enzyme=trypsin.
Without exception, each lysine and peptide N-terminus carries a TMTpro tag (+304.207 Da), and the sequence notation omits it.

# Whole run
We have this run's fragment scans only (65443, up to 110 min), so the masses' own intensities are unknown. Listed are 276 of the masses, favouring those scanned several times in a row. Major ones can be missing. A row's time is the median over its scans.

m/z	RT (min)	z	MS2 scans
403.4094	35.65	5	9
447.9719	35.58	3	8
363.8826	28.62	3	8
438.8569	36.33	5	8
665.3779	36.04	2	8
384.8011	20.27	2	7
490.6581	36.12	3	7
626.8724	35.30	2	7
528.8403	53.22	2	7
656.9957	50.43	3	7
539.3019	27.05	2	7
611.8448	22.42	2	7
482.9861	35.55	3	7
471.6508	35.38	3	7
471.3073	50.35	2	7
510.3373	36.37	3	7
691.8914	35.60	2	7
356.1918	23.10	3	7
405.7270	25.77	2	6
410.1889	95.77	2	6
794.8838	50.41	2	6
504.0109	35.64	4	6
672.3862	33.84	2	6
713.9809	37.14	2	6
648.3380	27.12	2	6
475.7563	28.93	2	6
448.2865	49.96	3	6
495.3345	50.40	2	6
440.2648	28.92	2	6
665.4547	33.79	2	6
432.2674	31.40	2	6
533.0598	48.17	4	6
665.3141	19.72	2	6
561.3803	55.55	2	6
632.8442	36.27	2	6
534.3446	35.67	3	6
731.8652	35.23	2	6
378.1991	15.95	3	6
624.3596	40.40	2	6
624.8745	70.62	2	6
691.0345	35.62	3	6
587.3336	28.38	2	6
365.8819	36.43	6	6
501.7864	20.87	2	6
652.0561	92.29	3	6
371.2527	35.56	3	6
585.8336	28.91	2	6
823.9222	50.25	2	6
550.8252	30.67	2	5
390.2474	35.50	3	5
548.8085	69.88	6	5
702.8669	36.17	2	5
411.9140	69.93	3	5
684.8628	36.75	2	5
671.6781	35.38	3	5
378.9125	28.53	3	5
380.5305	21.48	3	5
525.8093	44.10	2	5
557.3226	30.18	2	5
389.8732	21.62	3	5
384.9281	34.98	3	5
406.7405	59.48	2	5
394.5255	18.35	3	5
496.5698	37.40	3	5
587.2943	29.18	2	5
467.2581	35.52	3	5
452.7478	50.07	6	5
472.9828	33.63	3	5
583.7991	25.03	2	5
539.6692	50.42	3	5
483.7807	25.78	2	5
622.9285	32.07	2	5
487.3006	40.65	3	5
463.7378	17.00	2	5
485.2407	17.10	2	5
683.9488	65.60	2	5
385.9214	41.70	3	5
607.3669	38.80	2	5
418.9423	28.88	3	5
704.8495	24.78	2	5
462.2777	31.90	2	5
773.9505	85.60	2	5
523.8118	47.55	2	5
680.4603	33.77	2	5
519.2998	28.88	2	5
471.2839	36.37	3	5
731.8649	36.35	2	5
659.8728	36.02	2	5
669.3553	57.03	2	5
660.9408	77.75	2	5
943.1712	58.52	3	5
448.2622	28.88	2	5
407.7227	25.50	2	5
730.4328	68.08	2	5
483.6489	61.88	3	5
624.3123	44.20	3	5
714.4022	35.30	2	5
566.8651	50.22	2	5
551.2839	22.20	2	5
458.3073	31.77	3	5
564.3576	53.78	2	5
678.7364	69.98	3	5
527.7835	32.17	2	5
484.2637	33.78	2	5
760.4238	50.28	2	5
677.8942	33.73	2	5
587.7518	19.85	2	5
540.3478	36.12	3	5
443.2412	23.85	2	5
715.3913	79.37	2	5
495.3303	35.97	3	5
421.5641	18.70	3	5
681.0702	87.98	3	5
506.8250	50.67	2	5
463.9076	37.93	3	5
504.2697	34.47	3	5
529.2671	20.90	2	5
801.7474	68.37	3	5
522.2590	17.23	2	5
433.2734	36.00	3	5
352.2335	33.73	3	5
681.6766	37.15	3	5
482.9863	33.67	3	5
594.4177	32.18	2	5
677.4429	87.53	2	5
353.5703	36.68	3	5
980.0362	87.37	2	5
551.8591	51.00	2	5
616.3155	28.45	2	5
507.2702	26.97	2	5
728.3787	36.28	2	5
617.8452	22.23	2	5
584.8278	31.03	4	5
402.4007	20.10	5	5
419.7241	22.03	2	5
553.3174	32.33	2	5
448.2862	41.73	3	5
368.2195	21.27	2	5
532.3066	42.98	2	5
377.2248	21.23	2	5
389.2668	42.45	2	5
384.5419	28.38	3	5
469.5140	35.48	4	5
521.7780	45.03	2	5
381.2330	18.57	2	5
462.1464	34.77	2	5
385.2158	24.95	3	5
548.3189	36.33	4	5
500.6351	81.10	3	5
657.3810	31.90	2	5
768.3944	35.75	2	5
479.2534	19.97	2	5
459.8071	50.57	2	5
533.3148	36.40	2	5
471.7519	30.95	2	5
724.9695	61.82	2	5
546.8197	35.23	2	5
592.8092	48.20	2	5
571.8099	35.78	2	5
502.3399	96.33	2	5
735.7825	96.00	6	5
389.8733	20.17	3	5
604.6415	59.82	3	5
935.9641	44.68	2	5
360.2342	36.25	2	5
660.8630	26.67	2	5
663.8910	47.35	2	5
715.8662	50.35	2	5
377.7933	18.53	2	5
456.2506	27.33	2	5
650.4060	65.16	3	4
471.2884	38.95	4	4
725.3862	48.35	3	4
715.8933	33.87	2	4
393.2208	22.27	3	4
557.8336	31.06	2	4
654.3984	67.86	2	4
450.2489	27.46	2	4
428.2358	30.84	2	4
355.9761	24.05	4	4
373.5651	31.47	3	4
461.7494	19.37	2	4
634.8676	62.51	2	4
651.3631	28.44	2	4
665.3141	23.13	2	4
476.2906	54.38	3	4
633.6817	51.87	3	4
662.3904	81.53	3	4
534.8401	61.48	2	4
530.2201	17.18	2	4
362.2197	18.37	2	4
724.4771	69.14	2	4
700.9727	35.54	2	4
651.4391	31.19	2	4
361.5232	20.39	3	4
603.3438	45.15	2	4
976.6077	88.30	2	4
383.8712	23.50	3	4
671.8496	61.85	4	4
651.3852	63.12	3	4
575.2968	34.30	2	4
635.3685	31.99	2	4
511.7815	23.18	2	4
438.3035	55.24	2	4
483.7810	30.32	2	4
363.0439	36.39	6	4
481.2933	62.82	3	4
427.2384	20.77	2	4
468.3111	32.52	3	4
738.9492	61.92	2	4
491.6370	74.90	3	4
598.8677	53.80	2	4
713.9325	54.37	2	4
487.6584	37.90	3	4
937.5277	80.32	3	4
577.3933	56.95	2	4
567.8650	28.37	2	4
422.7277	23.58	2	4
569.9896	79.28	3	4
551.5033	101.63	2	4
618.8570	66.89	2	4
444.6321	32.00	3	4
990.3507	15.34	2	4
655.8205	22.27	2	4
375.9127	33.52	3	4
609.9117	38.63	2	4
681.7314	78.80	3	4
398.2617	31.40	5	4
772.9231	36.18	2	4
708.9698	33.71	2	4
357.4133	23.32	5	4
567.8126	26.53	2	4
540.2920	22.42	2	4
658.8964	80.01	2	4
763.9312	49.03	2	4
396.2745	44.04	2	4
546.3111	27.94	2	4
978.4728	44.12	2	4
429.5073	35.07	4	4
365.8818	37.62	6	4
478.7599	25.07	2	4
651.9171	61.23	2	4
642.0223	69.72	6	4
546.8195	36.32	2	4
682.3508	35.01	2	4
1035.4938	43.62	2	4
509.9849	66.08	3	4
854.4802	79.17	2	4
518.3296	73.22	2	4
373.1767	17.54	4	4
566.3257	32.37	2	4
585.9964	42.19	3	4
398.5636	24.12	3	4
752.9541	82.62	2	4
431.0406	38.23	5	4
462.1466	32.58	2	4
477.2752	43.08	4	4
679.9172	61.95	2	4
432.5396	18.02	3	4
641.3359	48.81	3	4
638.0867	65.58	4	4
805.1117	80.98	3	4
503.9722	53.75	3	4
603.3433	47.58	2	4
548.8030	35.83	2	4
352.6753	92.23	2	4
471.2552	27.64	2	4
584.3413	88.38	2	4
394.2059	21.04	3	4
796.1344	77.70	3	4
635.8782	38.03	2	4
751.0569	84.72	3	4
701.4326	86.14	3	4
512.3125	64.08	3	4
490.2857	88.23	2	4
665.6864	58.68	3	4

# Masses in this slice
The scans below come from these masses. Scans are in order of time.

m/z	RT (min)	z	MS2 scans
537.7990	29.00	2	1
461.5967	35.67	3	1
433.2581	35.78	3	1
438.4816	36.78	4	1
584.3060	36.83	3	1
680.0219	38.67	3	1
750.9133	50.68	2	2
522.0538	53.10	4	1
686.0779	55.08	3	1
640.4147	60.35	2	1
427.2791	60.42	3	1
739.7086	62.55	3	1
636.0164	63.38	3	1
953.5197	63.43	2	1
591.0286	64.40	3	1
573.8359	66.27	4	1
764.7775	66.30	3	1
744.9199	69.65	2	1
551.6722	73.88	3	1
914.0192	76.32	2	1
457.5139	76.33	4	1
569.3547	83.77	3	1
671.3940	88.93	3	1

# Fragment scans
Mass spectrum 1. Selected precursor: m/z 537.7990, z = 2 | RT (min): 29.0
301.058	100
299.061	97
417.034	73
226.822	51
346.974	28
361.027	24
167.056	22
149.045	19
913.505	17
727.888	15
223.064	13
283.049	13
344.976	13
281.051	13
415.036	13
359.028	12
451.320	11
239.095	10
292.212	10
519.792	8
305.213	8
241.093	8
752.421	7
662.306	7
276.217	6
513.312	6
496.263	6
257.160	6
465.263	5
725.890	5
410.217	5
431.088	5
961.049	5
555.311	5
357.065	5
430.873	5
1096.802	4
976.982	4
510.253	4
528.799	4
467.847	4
Proposed peptide: unassigned

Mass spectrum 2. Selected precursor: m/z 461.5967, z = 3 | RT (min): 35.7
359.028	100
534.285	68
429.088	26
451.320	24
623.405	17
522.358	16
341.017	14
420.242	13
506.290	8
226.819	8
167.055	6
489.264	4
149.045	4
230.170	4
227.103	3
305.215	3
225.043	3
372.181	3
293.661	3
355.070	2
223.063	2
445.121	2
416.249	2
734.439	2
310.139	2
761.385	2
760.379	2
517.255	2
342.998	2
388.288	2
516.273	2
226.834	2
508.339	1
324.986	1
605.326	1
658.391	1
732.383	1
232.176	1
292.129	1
Proposed peptide: DNPETAK, near certain, 99%
Fragment assignments: 227.103 int(PE), 305.215 tag ion, 416.249 y5-H2O 2+, 420.242 b1, 451.320 y1, 506.290 a2, 516.273 b2-H2O, 517.255 b2-NH3, 522.358 y2, 534.285 b2, 623.405 y3, 732.383 a4, 734.439 y4-H2O, 760.379 b4

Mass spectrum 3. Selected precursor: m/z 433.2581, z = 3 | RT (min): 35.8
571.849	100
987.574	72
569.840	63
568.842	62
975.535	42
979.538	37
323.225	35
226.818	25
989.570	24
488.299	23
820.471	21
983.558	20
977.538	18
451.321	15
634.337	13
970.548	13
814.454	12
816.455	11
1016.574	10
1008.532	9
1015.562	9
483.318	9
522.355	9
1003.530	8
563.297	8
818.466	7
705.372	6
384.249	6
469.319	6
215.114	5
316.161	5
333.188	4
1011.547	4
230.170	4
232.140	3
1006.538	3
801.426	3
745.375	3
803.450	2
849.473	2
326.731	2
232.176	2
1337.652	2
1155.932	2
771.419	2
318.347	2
Proposed peptide: EEAAAAK, very likely, 90%
Fragment assignments: 451.321 y1, 522.355 y2, 563.297 b2, 634.337 b3, 705.372 b4

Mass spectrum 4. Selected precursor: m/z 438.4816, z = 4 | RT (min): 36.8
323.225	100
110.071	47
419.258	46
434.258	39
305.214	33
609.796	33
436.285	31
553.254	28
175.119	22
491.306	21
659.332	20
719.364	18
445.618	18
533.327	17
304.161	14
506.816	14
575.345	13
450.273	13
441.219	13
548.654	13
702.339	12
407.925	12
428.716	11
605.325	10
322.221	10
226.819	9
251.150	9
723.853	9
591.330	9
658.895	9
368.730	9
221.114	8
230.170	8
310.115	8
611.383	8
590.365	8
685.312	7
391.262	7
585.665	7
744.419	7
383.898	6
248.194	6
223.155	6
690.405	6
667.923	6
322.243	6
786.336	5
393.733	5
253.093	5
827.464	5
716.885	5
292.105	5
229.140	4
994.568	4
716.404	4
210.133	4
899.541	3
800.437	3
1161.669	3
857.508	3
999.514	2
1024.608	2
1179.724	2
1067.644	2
Proposed peptide: EVLYRDETHER, near certain, 99%
Fragment assignments: 110.071 Imm-H, 175.119 y1, 221.114 y3 2+, 304.161 y2, 305.214 tag ion, 434.258 b1, 441.219 y3, 533.327 b2, 553.254 y8 2+, 605.325 b7 2+, 609.796 y9 2+, 659.332 y10 2+, 786.336 y6

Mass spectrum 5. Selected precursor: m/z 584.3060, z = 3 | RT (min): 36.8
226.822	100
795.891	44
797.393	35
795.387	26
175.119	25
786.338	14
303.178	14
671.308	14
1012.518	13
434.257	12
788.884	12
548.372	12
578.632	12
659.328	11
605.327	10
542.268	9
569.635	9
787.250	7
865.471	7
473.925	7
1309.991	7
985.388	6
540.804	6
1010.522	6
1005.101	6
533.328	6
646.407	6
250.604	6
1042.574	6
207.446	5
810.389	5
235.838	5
Same neutral mass as scan 4, at another charge and at about the same time. Shared peaks include scan 4's b1, b2, b7 2+, y1, y6 and y10 2+.
Proposed peptide: EVLYRDETHER, near certain, 99%
Fragment assignments: 175.119 y1, 434.257 b1, 533.328 b2, 540.804 b6 2+, 542.268 y4, 578.632 prec-NH3 3+, 605.327 b7 2+, 646.407 b3, 659.328 y10 2+, 671.308 y5, 786.338 y6

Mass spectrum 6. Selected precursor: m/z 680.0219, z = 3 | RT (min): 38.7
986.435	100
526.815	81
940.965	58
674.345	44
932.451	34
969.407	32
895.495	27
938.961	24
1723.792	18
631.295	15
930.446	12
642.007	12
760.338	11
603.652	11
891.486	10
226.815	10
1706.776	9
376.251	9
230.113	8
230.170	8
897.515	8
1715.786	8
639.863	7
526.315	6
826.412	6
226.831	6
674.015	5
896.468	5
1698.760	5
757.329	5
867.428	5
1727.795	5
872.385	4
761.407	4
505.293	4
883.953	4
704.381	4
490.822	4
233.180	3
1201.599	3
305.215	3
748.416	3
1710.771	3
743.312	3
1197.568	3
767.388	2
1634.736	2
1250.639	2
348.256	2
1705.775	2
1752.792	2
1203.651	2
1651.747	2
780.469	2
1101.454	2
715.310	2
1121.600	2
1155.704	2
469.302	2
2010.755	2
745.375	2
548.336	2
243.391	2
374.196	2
Proposed peptide: AEKDPEEGGMRPN, near certain, 99%
Fragment assignments: 230.113 y2, 305.215 tag ion, 348.256 a1, 376.251 b1, 469.302 b3 2+, 505.293 b2, 526.815 b4 2+, 548.336 int(KD), 631.295 y6, 639.863 b6 2+, 674.015 prec-H2O 3+, 674.345 prec-NH3 3+, 704.381 b7 2+, 743.312 y7-NH3, 760.338 y7, 761.407 b9 2+, 767.388 y11 2+, 896.468 b11-NH3 2+, 969.407 y9-NH3, 986.435 y9, 1101.454 y10

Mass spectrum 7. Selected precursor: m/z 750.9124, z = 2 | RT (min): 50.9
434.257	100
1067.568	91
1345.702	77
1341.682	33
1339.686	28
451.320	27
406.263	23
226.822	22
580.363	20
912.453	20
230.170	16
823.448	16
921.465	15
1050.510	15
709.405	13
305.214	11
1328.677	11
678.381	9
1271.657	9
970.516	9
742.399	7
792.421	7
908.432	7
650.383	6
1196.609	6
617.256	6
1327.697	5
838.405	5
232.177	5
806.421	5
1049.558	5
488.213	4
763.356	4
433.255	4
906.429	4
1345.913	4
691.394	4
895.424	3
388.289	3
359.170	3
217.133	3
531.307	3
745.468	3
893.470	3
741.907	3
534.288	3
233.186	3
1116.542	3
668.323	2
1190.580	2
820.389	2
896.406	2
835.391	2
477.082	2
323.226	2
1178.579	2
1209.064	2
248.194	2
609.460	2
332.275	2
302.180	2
Proposed peptide: EPFNEEK, near certain, 99%
Fragment assignments: 305.214 tag ion, 359.170 int(PFN), 406.263 a1, 434.257 b1, 451.320 y1, 488.213 int(PFNE), 531.307 b2, 534.288 y6 2+, 580.363 y2, 617.256 int(PFNEE), 650.383 a3, 678.381 b3, 691.394 y3-H2O, 709.405 y3, 741.907 prec-H2O 2+, 742.399 prec-NH3 2+, 792.421 b4, 806.421 y4-NH3, 823.448 y4, 893.470 a5, 921.465 b5, 970.516 y5, 1049.558 y6-H2O, 1050.510 b6, 1067.568 y6

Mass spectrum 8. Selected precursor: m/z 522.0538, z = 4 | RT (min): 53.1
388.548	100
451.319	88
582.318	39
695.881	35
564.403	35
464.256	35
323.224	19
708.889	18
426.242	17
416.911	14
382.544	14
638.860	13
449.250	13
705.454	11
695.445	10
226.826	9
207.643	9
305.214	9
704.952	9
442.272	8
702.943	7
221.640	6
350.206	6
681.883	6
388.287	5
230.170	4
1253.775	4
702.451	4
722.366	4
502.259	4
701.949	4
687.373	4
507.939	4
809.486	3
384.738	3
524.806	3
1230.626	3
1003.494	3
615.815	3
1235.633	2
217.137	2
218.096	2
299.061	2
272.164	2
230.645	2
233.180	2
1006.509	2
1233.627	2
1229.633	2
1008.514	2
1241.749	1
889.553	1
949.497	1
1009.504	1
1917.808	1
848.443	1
Proposed peptide: unidentified

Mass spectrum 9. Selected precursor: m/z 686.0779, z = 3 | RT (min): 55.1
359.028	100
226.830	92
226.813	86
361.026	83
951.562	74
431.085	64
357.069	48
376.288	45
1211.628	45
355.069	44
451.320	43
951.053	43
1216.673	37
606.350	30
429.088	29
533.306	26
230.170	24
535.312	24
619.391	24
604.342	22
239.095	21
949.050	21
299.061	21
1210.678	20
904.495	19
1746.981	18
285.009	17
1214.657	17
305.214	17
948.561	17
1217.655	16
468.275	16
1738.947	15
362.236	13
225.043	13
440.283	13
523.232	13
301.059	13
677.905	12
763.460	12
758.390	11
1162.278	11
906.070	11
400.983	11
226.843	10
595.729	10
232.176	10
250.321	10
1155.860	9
Proposed peptide: none found

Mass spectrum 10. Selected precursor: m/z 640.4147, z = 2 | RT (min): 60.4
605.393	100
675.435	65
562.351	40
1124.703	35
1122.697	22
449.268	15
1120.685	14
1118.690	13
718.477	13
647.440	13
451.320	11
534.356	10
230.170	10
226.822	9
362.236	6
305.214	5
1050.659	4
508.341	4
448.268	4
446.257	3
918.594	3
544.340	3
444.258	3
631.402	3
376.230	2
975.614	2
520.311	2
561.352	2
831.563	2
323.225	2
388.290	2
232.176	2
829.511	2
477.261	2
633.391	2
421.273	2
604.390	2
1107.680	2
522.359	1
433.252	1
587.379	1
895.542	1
Proposed peptide: GSLLPGK, very likely, 85% / GSILPGK, long shot, 10%
Fragment assignments (best match): 305.214 tag ion, 362.236 b1, 421.273 a2, 449.268 b2, 451.320 y1, 508.341 y2, 534.356 a3, 544.340 b3-H2O, 562.351 b3, 587.379 y3-H2O, 605.393 y3, 647.440 a4, 675.435 b4, 718.477 y4, 829.511 b6, 831.563 y5, 918.594 y6

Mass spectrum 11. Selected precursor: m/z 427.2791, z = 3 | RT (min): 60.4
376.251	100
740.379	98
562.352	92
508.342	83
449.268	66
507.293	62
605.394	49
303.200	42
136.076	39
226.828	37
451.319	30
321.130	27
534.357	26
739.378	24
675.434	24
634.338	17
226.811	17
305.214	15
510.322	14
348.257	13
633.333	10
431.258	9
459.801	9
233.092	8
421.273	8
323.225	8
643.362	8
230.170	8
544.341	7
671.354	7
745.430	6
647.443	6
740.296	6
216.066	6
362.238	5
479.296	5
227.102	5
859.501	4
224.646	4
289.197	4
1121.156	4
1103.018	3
The same neutral mass as scan 10, at another charge and at about the same time. The peaks in common include that scan's b1, b2, b3, b4, y1, y2 and y3.
Proposed peptide: GSLLPGK, very likely, 85% / GSILPGK, long shot, 10%
Fragment assignments (best match): 303.200 y3 2+, 305.214 tag ion, 362.238 b1, 421.273 prec-H2O 3+, 431.258 b2-H2O, 449.268 b2, 451.319 y1, 459.801 y6 2+, 508.342 y2, 534.357 a3, 544.341 b3-H2O, 562.352 b3, 605.394 y3, 647.443 a4, 675.434 b4

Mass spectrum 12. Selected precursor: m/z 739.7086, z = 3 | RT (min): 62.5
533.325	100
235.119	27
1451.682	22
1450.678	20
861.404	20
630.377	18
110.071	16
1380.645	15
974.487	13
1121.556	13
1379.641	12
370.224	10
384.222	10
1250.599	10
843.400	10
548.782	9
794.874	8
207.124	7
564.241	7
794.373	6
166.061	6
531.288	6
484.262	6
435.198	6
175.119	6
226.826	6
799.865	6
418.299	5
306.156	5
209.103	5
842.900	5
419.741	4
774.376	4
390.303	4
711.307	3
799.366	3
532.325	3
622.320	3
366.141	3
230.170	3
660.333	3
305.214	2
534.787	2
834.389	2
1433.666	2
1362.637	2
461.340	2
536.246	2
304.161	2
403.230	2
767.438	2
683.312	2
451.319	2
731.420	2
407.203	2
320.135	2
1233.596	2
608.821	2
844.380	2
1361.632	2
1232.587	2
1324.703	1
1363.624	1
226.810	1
Proposed peptide: IDPHAEEFLSNEQVER, near certain, 99%
Fragment assignments: 110.071 Imm-H, 175.119 y1, 207.124 int(PH-CO), 209.103 int(HA), 235.119 int(PH), 304.161 y2, 305.214 tag ion, 306.156 int(PHA), 384.222 b4 2+, 390.303 a1, 403.230 y3, 418.299 b1, 419.741 b5 2+, 435.198 int(PHAE), 484.262 b6 2+, 531.288 y4, 533.325 b2, 548.782 b7 2+, 564.241 int(PHAEE), 622.320 b8 2+, 630.377 b3, 660.333 y5, 711.307 int(PHAEEF), 767.438 b4, 774.376 y6, 794.373 y13 2+, 794.874 y13 2+ 13C, 834.389 y14-NH3 2+, 842.900 y14 2+, 843.400 y7-H2O, 844.380 y7-NH3, 861.404 y7, 974.487 y8, 1121.556 y9, 1232.587 y10-H2O, 1233.596 y10-H2O 13C, 1250.599 y10, 1361.632 y11-H2O, 1362.637 y11-H2O 13C, 1379.641 y11, 1380.645 y11 13C, 1433.666 y12-NH3, 1450.678 y12, 1451.682 y12 13C

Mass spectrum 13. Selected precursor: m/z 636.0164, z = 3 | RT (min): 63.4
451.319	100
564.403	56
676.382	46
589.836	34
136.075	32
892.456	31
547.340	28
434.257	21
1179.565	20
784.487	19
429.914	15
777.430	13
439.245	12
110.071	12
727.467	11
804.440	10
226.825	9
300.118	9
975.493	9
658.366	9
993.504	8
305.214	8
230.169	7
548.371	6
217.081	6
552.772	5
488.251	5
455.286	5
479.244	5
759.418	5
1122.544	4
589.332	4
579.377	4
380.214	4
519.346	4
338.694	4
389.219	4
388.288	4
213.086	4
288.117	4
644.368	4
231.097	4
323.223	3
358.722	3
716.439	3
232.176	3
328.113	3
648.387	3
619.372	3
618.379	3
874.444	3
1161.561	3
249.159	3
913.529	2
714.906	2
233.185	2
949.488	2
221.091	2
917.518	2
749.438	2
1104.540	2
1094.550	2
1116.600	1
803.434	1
Proposed peptide: EIETDTEGYLK, near certain, 99%
Fragment assignments: 136.075 Imm-Y, 213.086 int(ET-H2O), 217.081 int(TD), 221.091 int(GY), 231.097 int(ET), 288.117 int(TEG), 305.214 tag ion, 434.257 b1, 451.319 y1, 519.346 a2, 547.340 b2, 564.403 y2, 648.387 a3, 658.366 b3-H2O, 676.382 b3, 727.467 y3, 749.438 a4, 759.418 b4-H2O, 777.430 b4, 784.487 y4, 874.444 b5-H2O, 892.456 b5, 913.529 y5, 975.493 b6-H2O, 993.504 b6, 1094.550 a7, 1104.540 b7-H2O, 1122.544 b7, 1161.561 b8-H2O, 1179.565 b8

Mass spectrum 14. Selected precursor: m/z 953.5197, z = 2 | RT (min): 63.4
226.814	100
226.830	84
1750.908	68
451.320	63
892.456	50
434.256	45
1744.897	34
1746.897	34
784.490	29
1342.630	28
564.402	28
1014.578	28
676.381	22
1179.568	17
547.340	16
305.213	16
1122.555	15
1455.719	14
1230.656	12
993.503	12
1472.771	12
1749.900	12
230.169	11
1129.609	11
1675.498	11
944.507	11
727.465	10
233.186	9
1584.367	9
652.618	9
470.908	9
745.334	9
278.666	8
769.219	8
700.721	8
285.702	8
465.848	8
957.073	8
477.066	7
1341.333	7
Same neutral mass as scan 13, in a different charge state and at about the same time. Shared peaks include scan 13's b5, b6, b7, b8, y1, y2, y3 and y4.
Proposed peptide: EIETDTEGYLK, near certain, 99%
Fragment assignments: 305.213 tag ion, 434.256 b1, 451.320 y1, 547.340 b2, 564.402 y2, 676.381 b3, 727.465 y3, 784.490 y4, 892.456 b5, 944.507 prec-H2O 2+, 993.503 b6, 1014.578 y6, 1122.555 b7, 1129.609 y7, 1179.568 b8, 1230.656 y8, 1342.630 b9, 1455.719 b10, 1472.771 y10

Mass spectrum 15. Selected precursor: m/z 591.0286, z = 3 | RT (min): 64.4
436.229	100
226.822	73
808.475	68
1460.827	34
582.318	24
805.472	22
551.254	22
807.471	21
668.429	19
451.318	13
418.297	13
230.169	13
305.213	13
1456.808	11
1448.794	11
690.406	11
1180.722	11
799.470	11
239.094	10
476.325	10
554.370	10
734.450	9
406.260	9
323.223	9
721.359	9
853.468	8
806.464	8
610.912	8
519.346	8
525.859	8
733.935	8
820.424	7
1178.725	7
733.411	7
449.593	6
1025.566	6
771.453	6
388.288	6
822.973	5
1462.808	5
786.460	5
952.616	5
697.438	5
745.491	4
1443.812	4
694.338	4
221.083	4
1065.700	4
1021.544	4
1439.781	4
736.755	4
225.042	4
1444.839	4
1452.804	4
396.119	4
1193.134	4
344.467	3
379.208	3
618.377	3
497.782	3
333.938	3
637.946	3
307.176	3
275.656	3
Proposed peptide: TIKVGIN[Deamidated]GFGR, near certain, 99%
Fragment assignments: 305.213 tag ion, 379.208 y3, 406.260 b1, 436.229 y4, 476.325 b3 2+, 519.346 b2, 525.859 b4 2+, 551.254 y5, 554.370 b5 2+, 610.912 b6 2+, 668.429 b7 2+, 721.359 y7, 820.424 y8

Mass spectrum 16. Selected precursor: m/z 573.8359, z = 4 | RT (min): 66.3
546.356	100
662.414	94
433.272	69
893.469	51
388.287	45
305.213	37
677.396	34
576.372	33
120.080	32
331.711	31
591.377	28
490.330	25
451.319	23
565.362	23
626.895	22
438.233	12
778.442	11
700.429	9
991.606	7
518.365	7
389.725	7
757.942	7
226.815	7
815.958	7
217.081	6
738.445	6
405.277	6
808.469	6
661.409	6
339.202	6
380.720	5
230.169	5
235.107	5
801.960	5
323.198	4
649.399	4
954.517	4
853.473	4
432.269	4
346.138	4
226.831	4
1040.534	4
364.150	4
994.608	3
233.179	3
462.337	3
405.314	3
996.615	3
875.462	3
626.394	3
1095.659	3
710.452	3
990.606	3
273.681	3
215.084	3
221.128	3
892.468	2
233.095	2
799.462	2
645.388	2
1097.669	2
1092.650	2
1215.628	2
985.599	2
Proposed peptide: QLMTDFTGKPNK, near certain, 99%
Fragment assignments: 120.080 Imm-F, 215.084 int(MT-H2O), 217.081 int(TD), 233.095 int(MT), 305.213 tag ion, 323.198 y3-NH3 2+, 331.711 y3 2+, 346.138 int(TDF-H2O), 364.150 int(TDF), 405.277 a1, 433.272 b1, 451.319 y1, 462.337 int(GK-CO), 490.330 int(GK), 518.365 a2, 546.356 b2, 565.362 y2, 576.372 y5 2+, 591.377 int(TGK), 626.895 y6 2+, 645.388 y3-NH3, 649.399 a3, 662.414 y3, 677.396 b3, 700.429 y7 2+, 738.445 int(FTGK), 757.942 y8 2+, 778.442 b4, 799.462 y9-H2O 2+, 808.469 y9 2+, 815.958 b9 2+, 875.462 b5-H2O, 893.469 b5, 1040.534 b6

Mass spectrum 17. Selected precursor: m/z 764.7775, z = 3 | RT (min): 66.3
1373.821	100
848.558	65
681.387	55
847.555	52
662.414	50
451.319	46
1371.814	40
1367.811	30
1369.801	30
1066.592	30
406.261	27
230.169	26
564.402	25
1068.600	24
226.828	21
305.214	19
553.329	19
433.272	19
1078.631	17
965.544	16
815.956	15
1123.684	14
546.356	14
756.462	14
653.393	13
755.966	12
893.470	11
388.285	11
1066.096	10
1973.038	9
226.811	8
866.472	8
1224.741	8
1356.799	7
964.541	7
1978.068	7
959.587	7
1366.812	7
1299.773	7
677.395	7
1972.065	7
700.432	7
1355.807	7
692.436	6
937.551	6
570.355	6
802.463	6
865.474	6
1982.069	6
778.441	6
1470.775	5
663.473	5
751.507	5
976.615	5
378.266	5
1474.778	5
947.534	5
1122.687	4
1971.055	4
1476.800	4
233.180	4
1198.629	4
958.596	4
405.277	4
Same neutral mass as scan 16, in a different charge state and at about the same time. The peaks in common include that scan's b2, b3, b4, b5, b9 2+, y1, y3 and y7 2+.
Proposed peptide: QLMTDFTGKPNK, near certain, 99%
Fragment assignments: 305.214 tag ion, 405.277 a1, 433.272 b1, 451.319 y1, 546.356 b2, 662.414 y3, 677.395 b3, 700.432 y7 2+, 778.441 b4, 815.956 b9 2+, 865.474 y10-NH3 2+, 893.470 b5
Further peaks fit a co-eluting peptide: TFQPSVLK/2 at m/z 764.47, with 553.329 b2, 564.402 y2, 663.473 y3, 681.387 b3, 847.555 y5, 964.541 b6, 1122.687 y7

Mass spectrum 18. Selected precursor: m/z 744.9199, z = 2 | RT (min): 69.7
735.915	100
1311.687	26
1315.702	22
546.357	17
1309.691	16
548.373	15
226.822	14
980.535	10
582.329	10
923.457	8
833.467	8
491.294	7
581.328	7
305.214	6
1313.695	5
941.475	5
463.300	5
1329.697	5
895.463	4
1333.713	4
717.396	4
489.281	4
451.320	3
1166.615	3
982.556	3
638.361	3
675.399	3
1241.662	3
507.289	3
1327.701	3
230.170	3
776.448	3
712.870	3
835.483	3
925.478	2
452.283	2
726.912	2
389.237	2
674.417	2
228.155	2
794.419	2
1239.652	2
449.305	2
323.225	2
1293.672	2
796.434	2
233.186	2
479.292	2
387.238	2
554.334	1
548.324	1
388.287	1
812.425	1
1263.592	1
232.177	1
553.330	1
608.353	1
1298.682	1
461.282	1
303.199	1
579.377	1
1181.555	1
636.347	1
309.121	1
Proposed peptide: W[Oxidation]FGTEPK, toss-up, 55%
Fragment assignments: 305.214 tag ion, 451.320 y1, 479.292 a1, 507.289 b1, 548.373 y2, 636.347 b2-H2O, 735.915 prec-H2O 2+, 794.419 b4-H2O, 812.425 b4, 835.483 y5, 923.457 b5-H2O, 941.475 b5, 982.556 y6

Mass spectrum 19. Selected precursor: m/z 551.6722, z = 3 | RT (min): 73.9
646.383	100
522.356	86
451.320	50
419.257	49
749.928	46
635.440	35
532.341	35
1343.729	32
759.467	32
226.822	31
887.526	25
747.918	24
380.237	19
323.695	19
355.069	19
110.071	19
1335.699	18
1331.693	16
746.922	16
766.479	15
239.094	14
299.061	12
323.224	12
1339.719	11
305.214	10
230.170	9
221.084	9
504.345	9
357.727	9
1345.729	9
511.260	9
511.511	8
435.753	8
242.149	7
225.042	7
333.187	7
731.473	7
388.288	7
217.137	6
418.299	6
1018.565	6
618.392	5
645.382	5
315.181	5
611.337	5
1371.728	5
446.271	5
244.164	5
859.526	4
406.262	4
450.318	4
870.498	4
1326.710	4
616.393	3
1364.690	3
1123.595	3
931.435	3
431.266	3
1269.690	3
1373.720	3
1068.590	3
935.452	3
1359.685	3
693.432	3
Proposed peptide: NINLQMIAK, near certain, 99%
Fragment assignments: 242.149 int(LQ), 305.214 tag ion, 419.257 b1, 451.320 y1, 504.345 a2, 522.356 y2, 532.341 b2, 618.392 a3, 635.440 y3, 646.383 b3, 731.473 a4, 759.467 b4, 766.479 y4, 859.526 a5, 870.498 b5-NH3, 887.526 b5, 1018.565 b6

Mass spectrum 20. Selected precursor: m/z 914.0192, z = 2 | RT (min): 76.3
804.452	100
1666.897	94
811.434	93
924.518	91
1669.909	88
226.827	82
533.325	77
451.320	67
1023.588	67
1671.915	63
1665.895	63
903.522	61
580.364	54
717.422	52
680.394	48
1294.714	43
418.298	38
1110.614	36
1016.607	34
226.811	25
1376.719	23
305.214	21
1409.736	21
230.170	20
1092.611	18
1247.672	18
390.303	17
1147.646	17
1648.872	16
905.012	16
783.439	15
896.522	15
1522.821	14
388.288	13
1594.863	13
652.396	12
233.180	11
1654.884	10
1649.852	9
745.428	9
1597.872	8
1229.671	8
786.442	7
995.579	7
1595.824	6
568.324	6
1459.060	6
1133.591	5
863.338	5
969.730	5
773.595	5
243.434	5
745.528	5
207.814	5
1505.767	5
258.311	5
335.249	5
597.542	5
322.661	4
Proposed peptide: LDFMIVSHEK, near certain, 99%
Fragment assignments: 305.214 tag ion, 390.303 a1, 418.298 b1, 451.320 y1, 533.325 b2, 580.364 y2, 652.396 a3, 680.394 b3, 717.422 y3, 783.439 a4, 786.442 y4-H2O, 804.452 y4, 811.434 b4, 896.522 a5, 903.522 y5, 905.012 prec-H2O 2+, 924.518 b5, 1016.607 y6, 1023.588 b6, 1092.611 b7-H2O, 1110.614 b7, 1147.646 y7, 1229.671 b8-H2O, 1247.672 b8, 1294.714 y8, 1376.719 b9, 1409.736 y9

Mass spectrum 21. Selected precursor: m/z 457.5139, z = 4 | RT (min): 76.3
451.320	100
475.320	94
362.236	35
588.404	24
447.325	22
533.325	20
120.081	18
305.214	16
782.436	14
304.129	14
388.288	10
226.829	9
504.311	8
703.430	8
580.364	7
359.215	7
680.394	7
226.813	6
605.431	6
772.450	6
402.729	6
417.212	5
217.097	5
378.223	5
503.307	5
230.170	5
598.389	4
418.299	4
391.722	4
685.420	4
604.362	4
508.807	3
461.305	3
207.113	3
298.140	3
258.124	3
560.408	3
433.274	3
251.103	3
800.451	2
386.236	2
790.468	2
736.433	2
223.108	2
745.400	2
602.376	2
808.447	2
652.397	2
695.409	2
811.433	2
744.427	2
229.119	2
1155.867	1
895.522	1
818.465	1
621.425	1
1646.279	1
Same neutral mass as scan 20, at another charge and at about the same time. Shared peaks include scan 20's b1, b2, b3, b4, y1 and y2.
Proposed peptide: LDFMIVSHEK, near certain, 99%
Fragment assignments: 120.081 Imm-F, 305.214 tag ion, 359.215 y3 2+, 402.729 y4 2+, 418.299 b1, 451.320 y1, 508.807 y6 2+, 533.325 b2, 580.364 y2, 652.397 a3, 680.394 b3, 811.433 b4

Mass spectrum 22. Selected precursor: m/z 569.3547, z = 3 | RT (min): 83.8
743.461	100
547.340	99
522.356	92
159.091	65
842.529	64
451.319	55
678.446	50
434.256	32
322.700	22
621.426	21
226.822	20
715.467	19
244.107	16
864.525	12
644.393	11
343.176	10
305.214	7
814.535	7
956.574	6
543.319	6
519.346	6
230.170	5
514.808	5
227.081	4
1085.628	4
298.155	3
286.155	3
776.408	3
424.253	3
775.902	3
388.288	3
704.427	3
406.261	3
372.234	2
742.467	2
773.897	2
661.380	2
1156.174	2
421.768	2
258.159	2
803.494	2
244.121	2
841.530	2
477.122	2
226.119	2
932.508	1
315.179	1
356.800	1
Proposed peptide: ELPVVWGVAK, near certain, 99%
Fragment assignments: 159.091 Imm-W, 244.107 int(WG), 258.159 int(VW-CO), 286.155 int(VW), 305.214 tag ion, 343.176 int(VWG), 406.261 a1, 424.253 y5-NH3 2+, 434.256 b1, 451.319 y1, 519.346 a2, 522.356 y2, 547.340 b2, 621.426 y3, 644.393 b3, 678.446 y4, 715.467 a4, 743.461 b4, 814.535 a5, 842.529 b5, 864.525 y5, 1085.628 b7

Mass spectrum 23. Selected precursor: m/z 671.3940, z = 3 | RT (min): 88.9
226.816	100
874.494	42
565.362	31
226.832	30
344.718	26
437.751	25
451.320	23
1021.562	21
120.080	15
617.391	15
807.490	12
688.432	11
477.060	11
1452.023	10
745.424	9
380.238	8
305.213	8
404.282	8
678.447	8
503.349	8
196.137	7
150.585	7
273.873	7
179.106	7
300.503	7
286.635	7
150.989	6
Proposed peptide: VVNAADFLAELNK, near certain, 99%
Fragment assignments: 120.080 Imm-F, 305.213 tag ion, 404.282 b1, 451.320 y1, 503.349 b2, 565.362 y2, 617.391 b3, 678.447 y3, 688.432 b4, 807.490 y4, 874.494 b6, 1021.562 b7

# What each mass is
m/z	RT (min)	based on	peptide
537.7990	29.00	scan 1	unlabelled
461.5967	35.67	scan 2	DNPETAK
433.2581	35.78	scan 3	EEAAAAK
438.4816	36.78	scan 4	EVLYRDETHER
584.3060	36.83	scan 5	EVLYRDETHER
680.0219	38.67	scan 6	AEKDPEEGGMRPN
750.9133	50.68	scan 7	EPFNEEK
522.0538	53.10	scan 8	unlabelled
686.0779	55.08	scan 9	unlabelled
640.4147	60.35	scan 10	GSLLPGK
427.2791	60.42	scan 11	GSLLPGK
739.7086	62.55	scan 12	IDPHAEEFLSNEQVER
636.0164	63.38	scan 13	EIETDTEGYLK
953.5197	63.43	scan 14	EIETDTEGYLK
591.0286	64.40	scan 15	TIKVGIN[Deamidated]GFGR
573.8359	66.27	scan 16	QLMTDFTGKPNK
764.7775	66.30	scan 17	QLMTDFTGKPNK
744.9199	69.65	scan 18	W[Oxidation]FGTEPK (uncertain)
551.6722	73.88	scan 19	NINLQMIAK
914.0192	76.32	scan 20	LDFMIVSHEK
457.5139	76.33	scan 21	LDFMIVSHEK
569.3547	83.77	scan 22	ELPVVWGVAK
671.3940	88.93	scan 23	VVNAADFLAELNK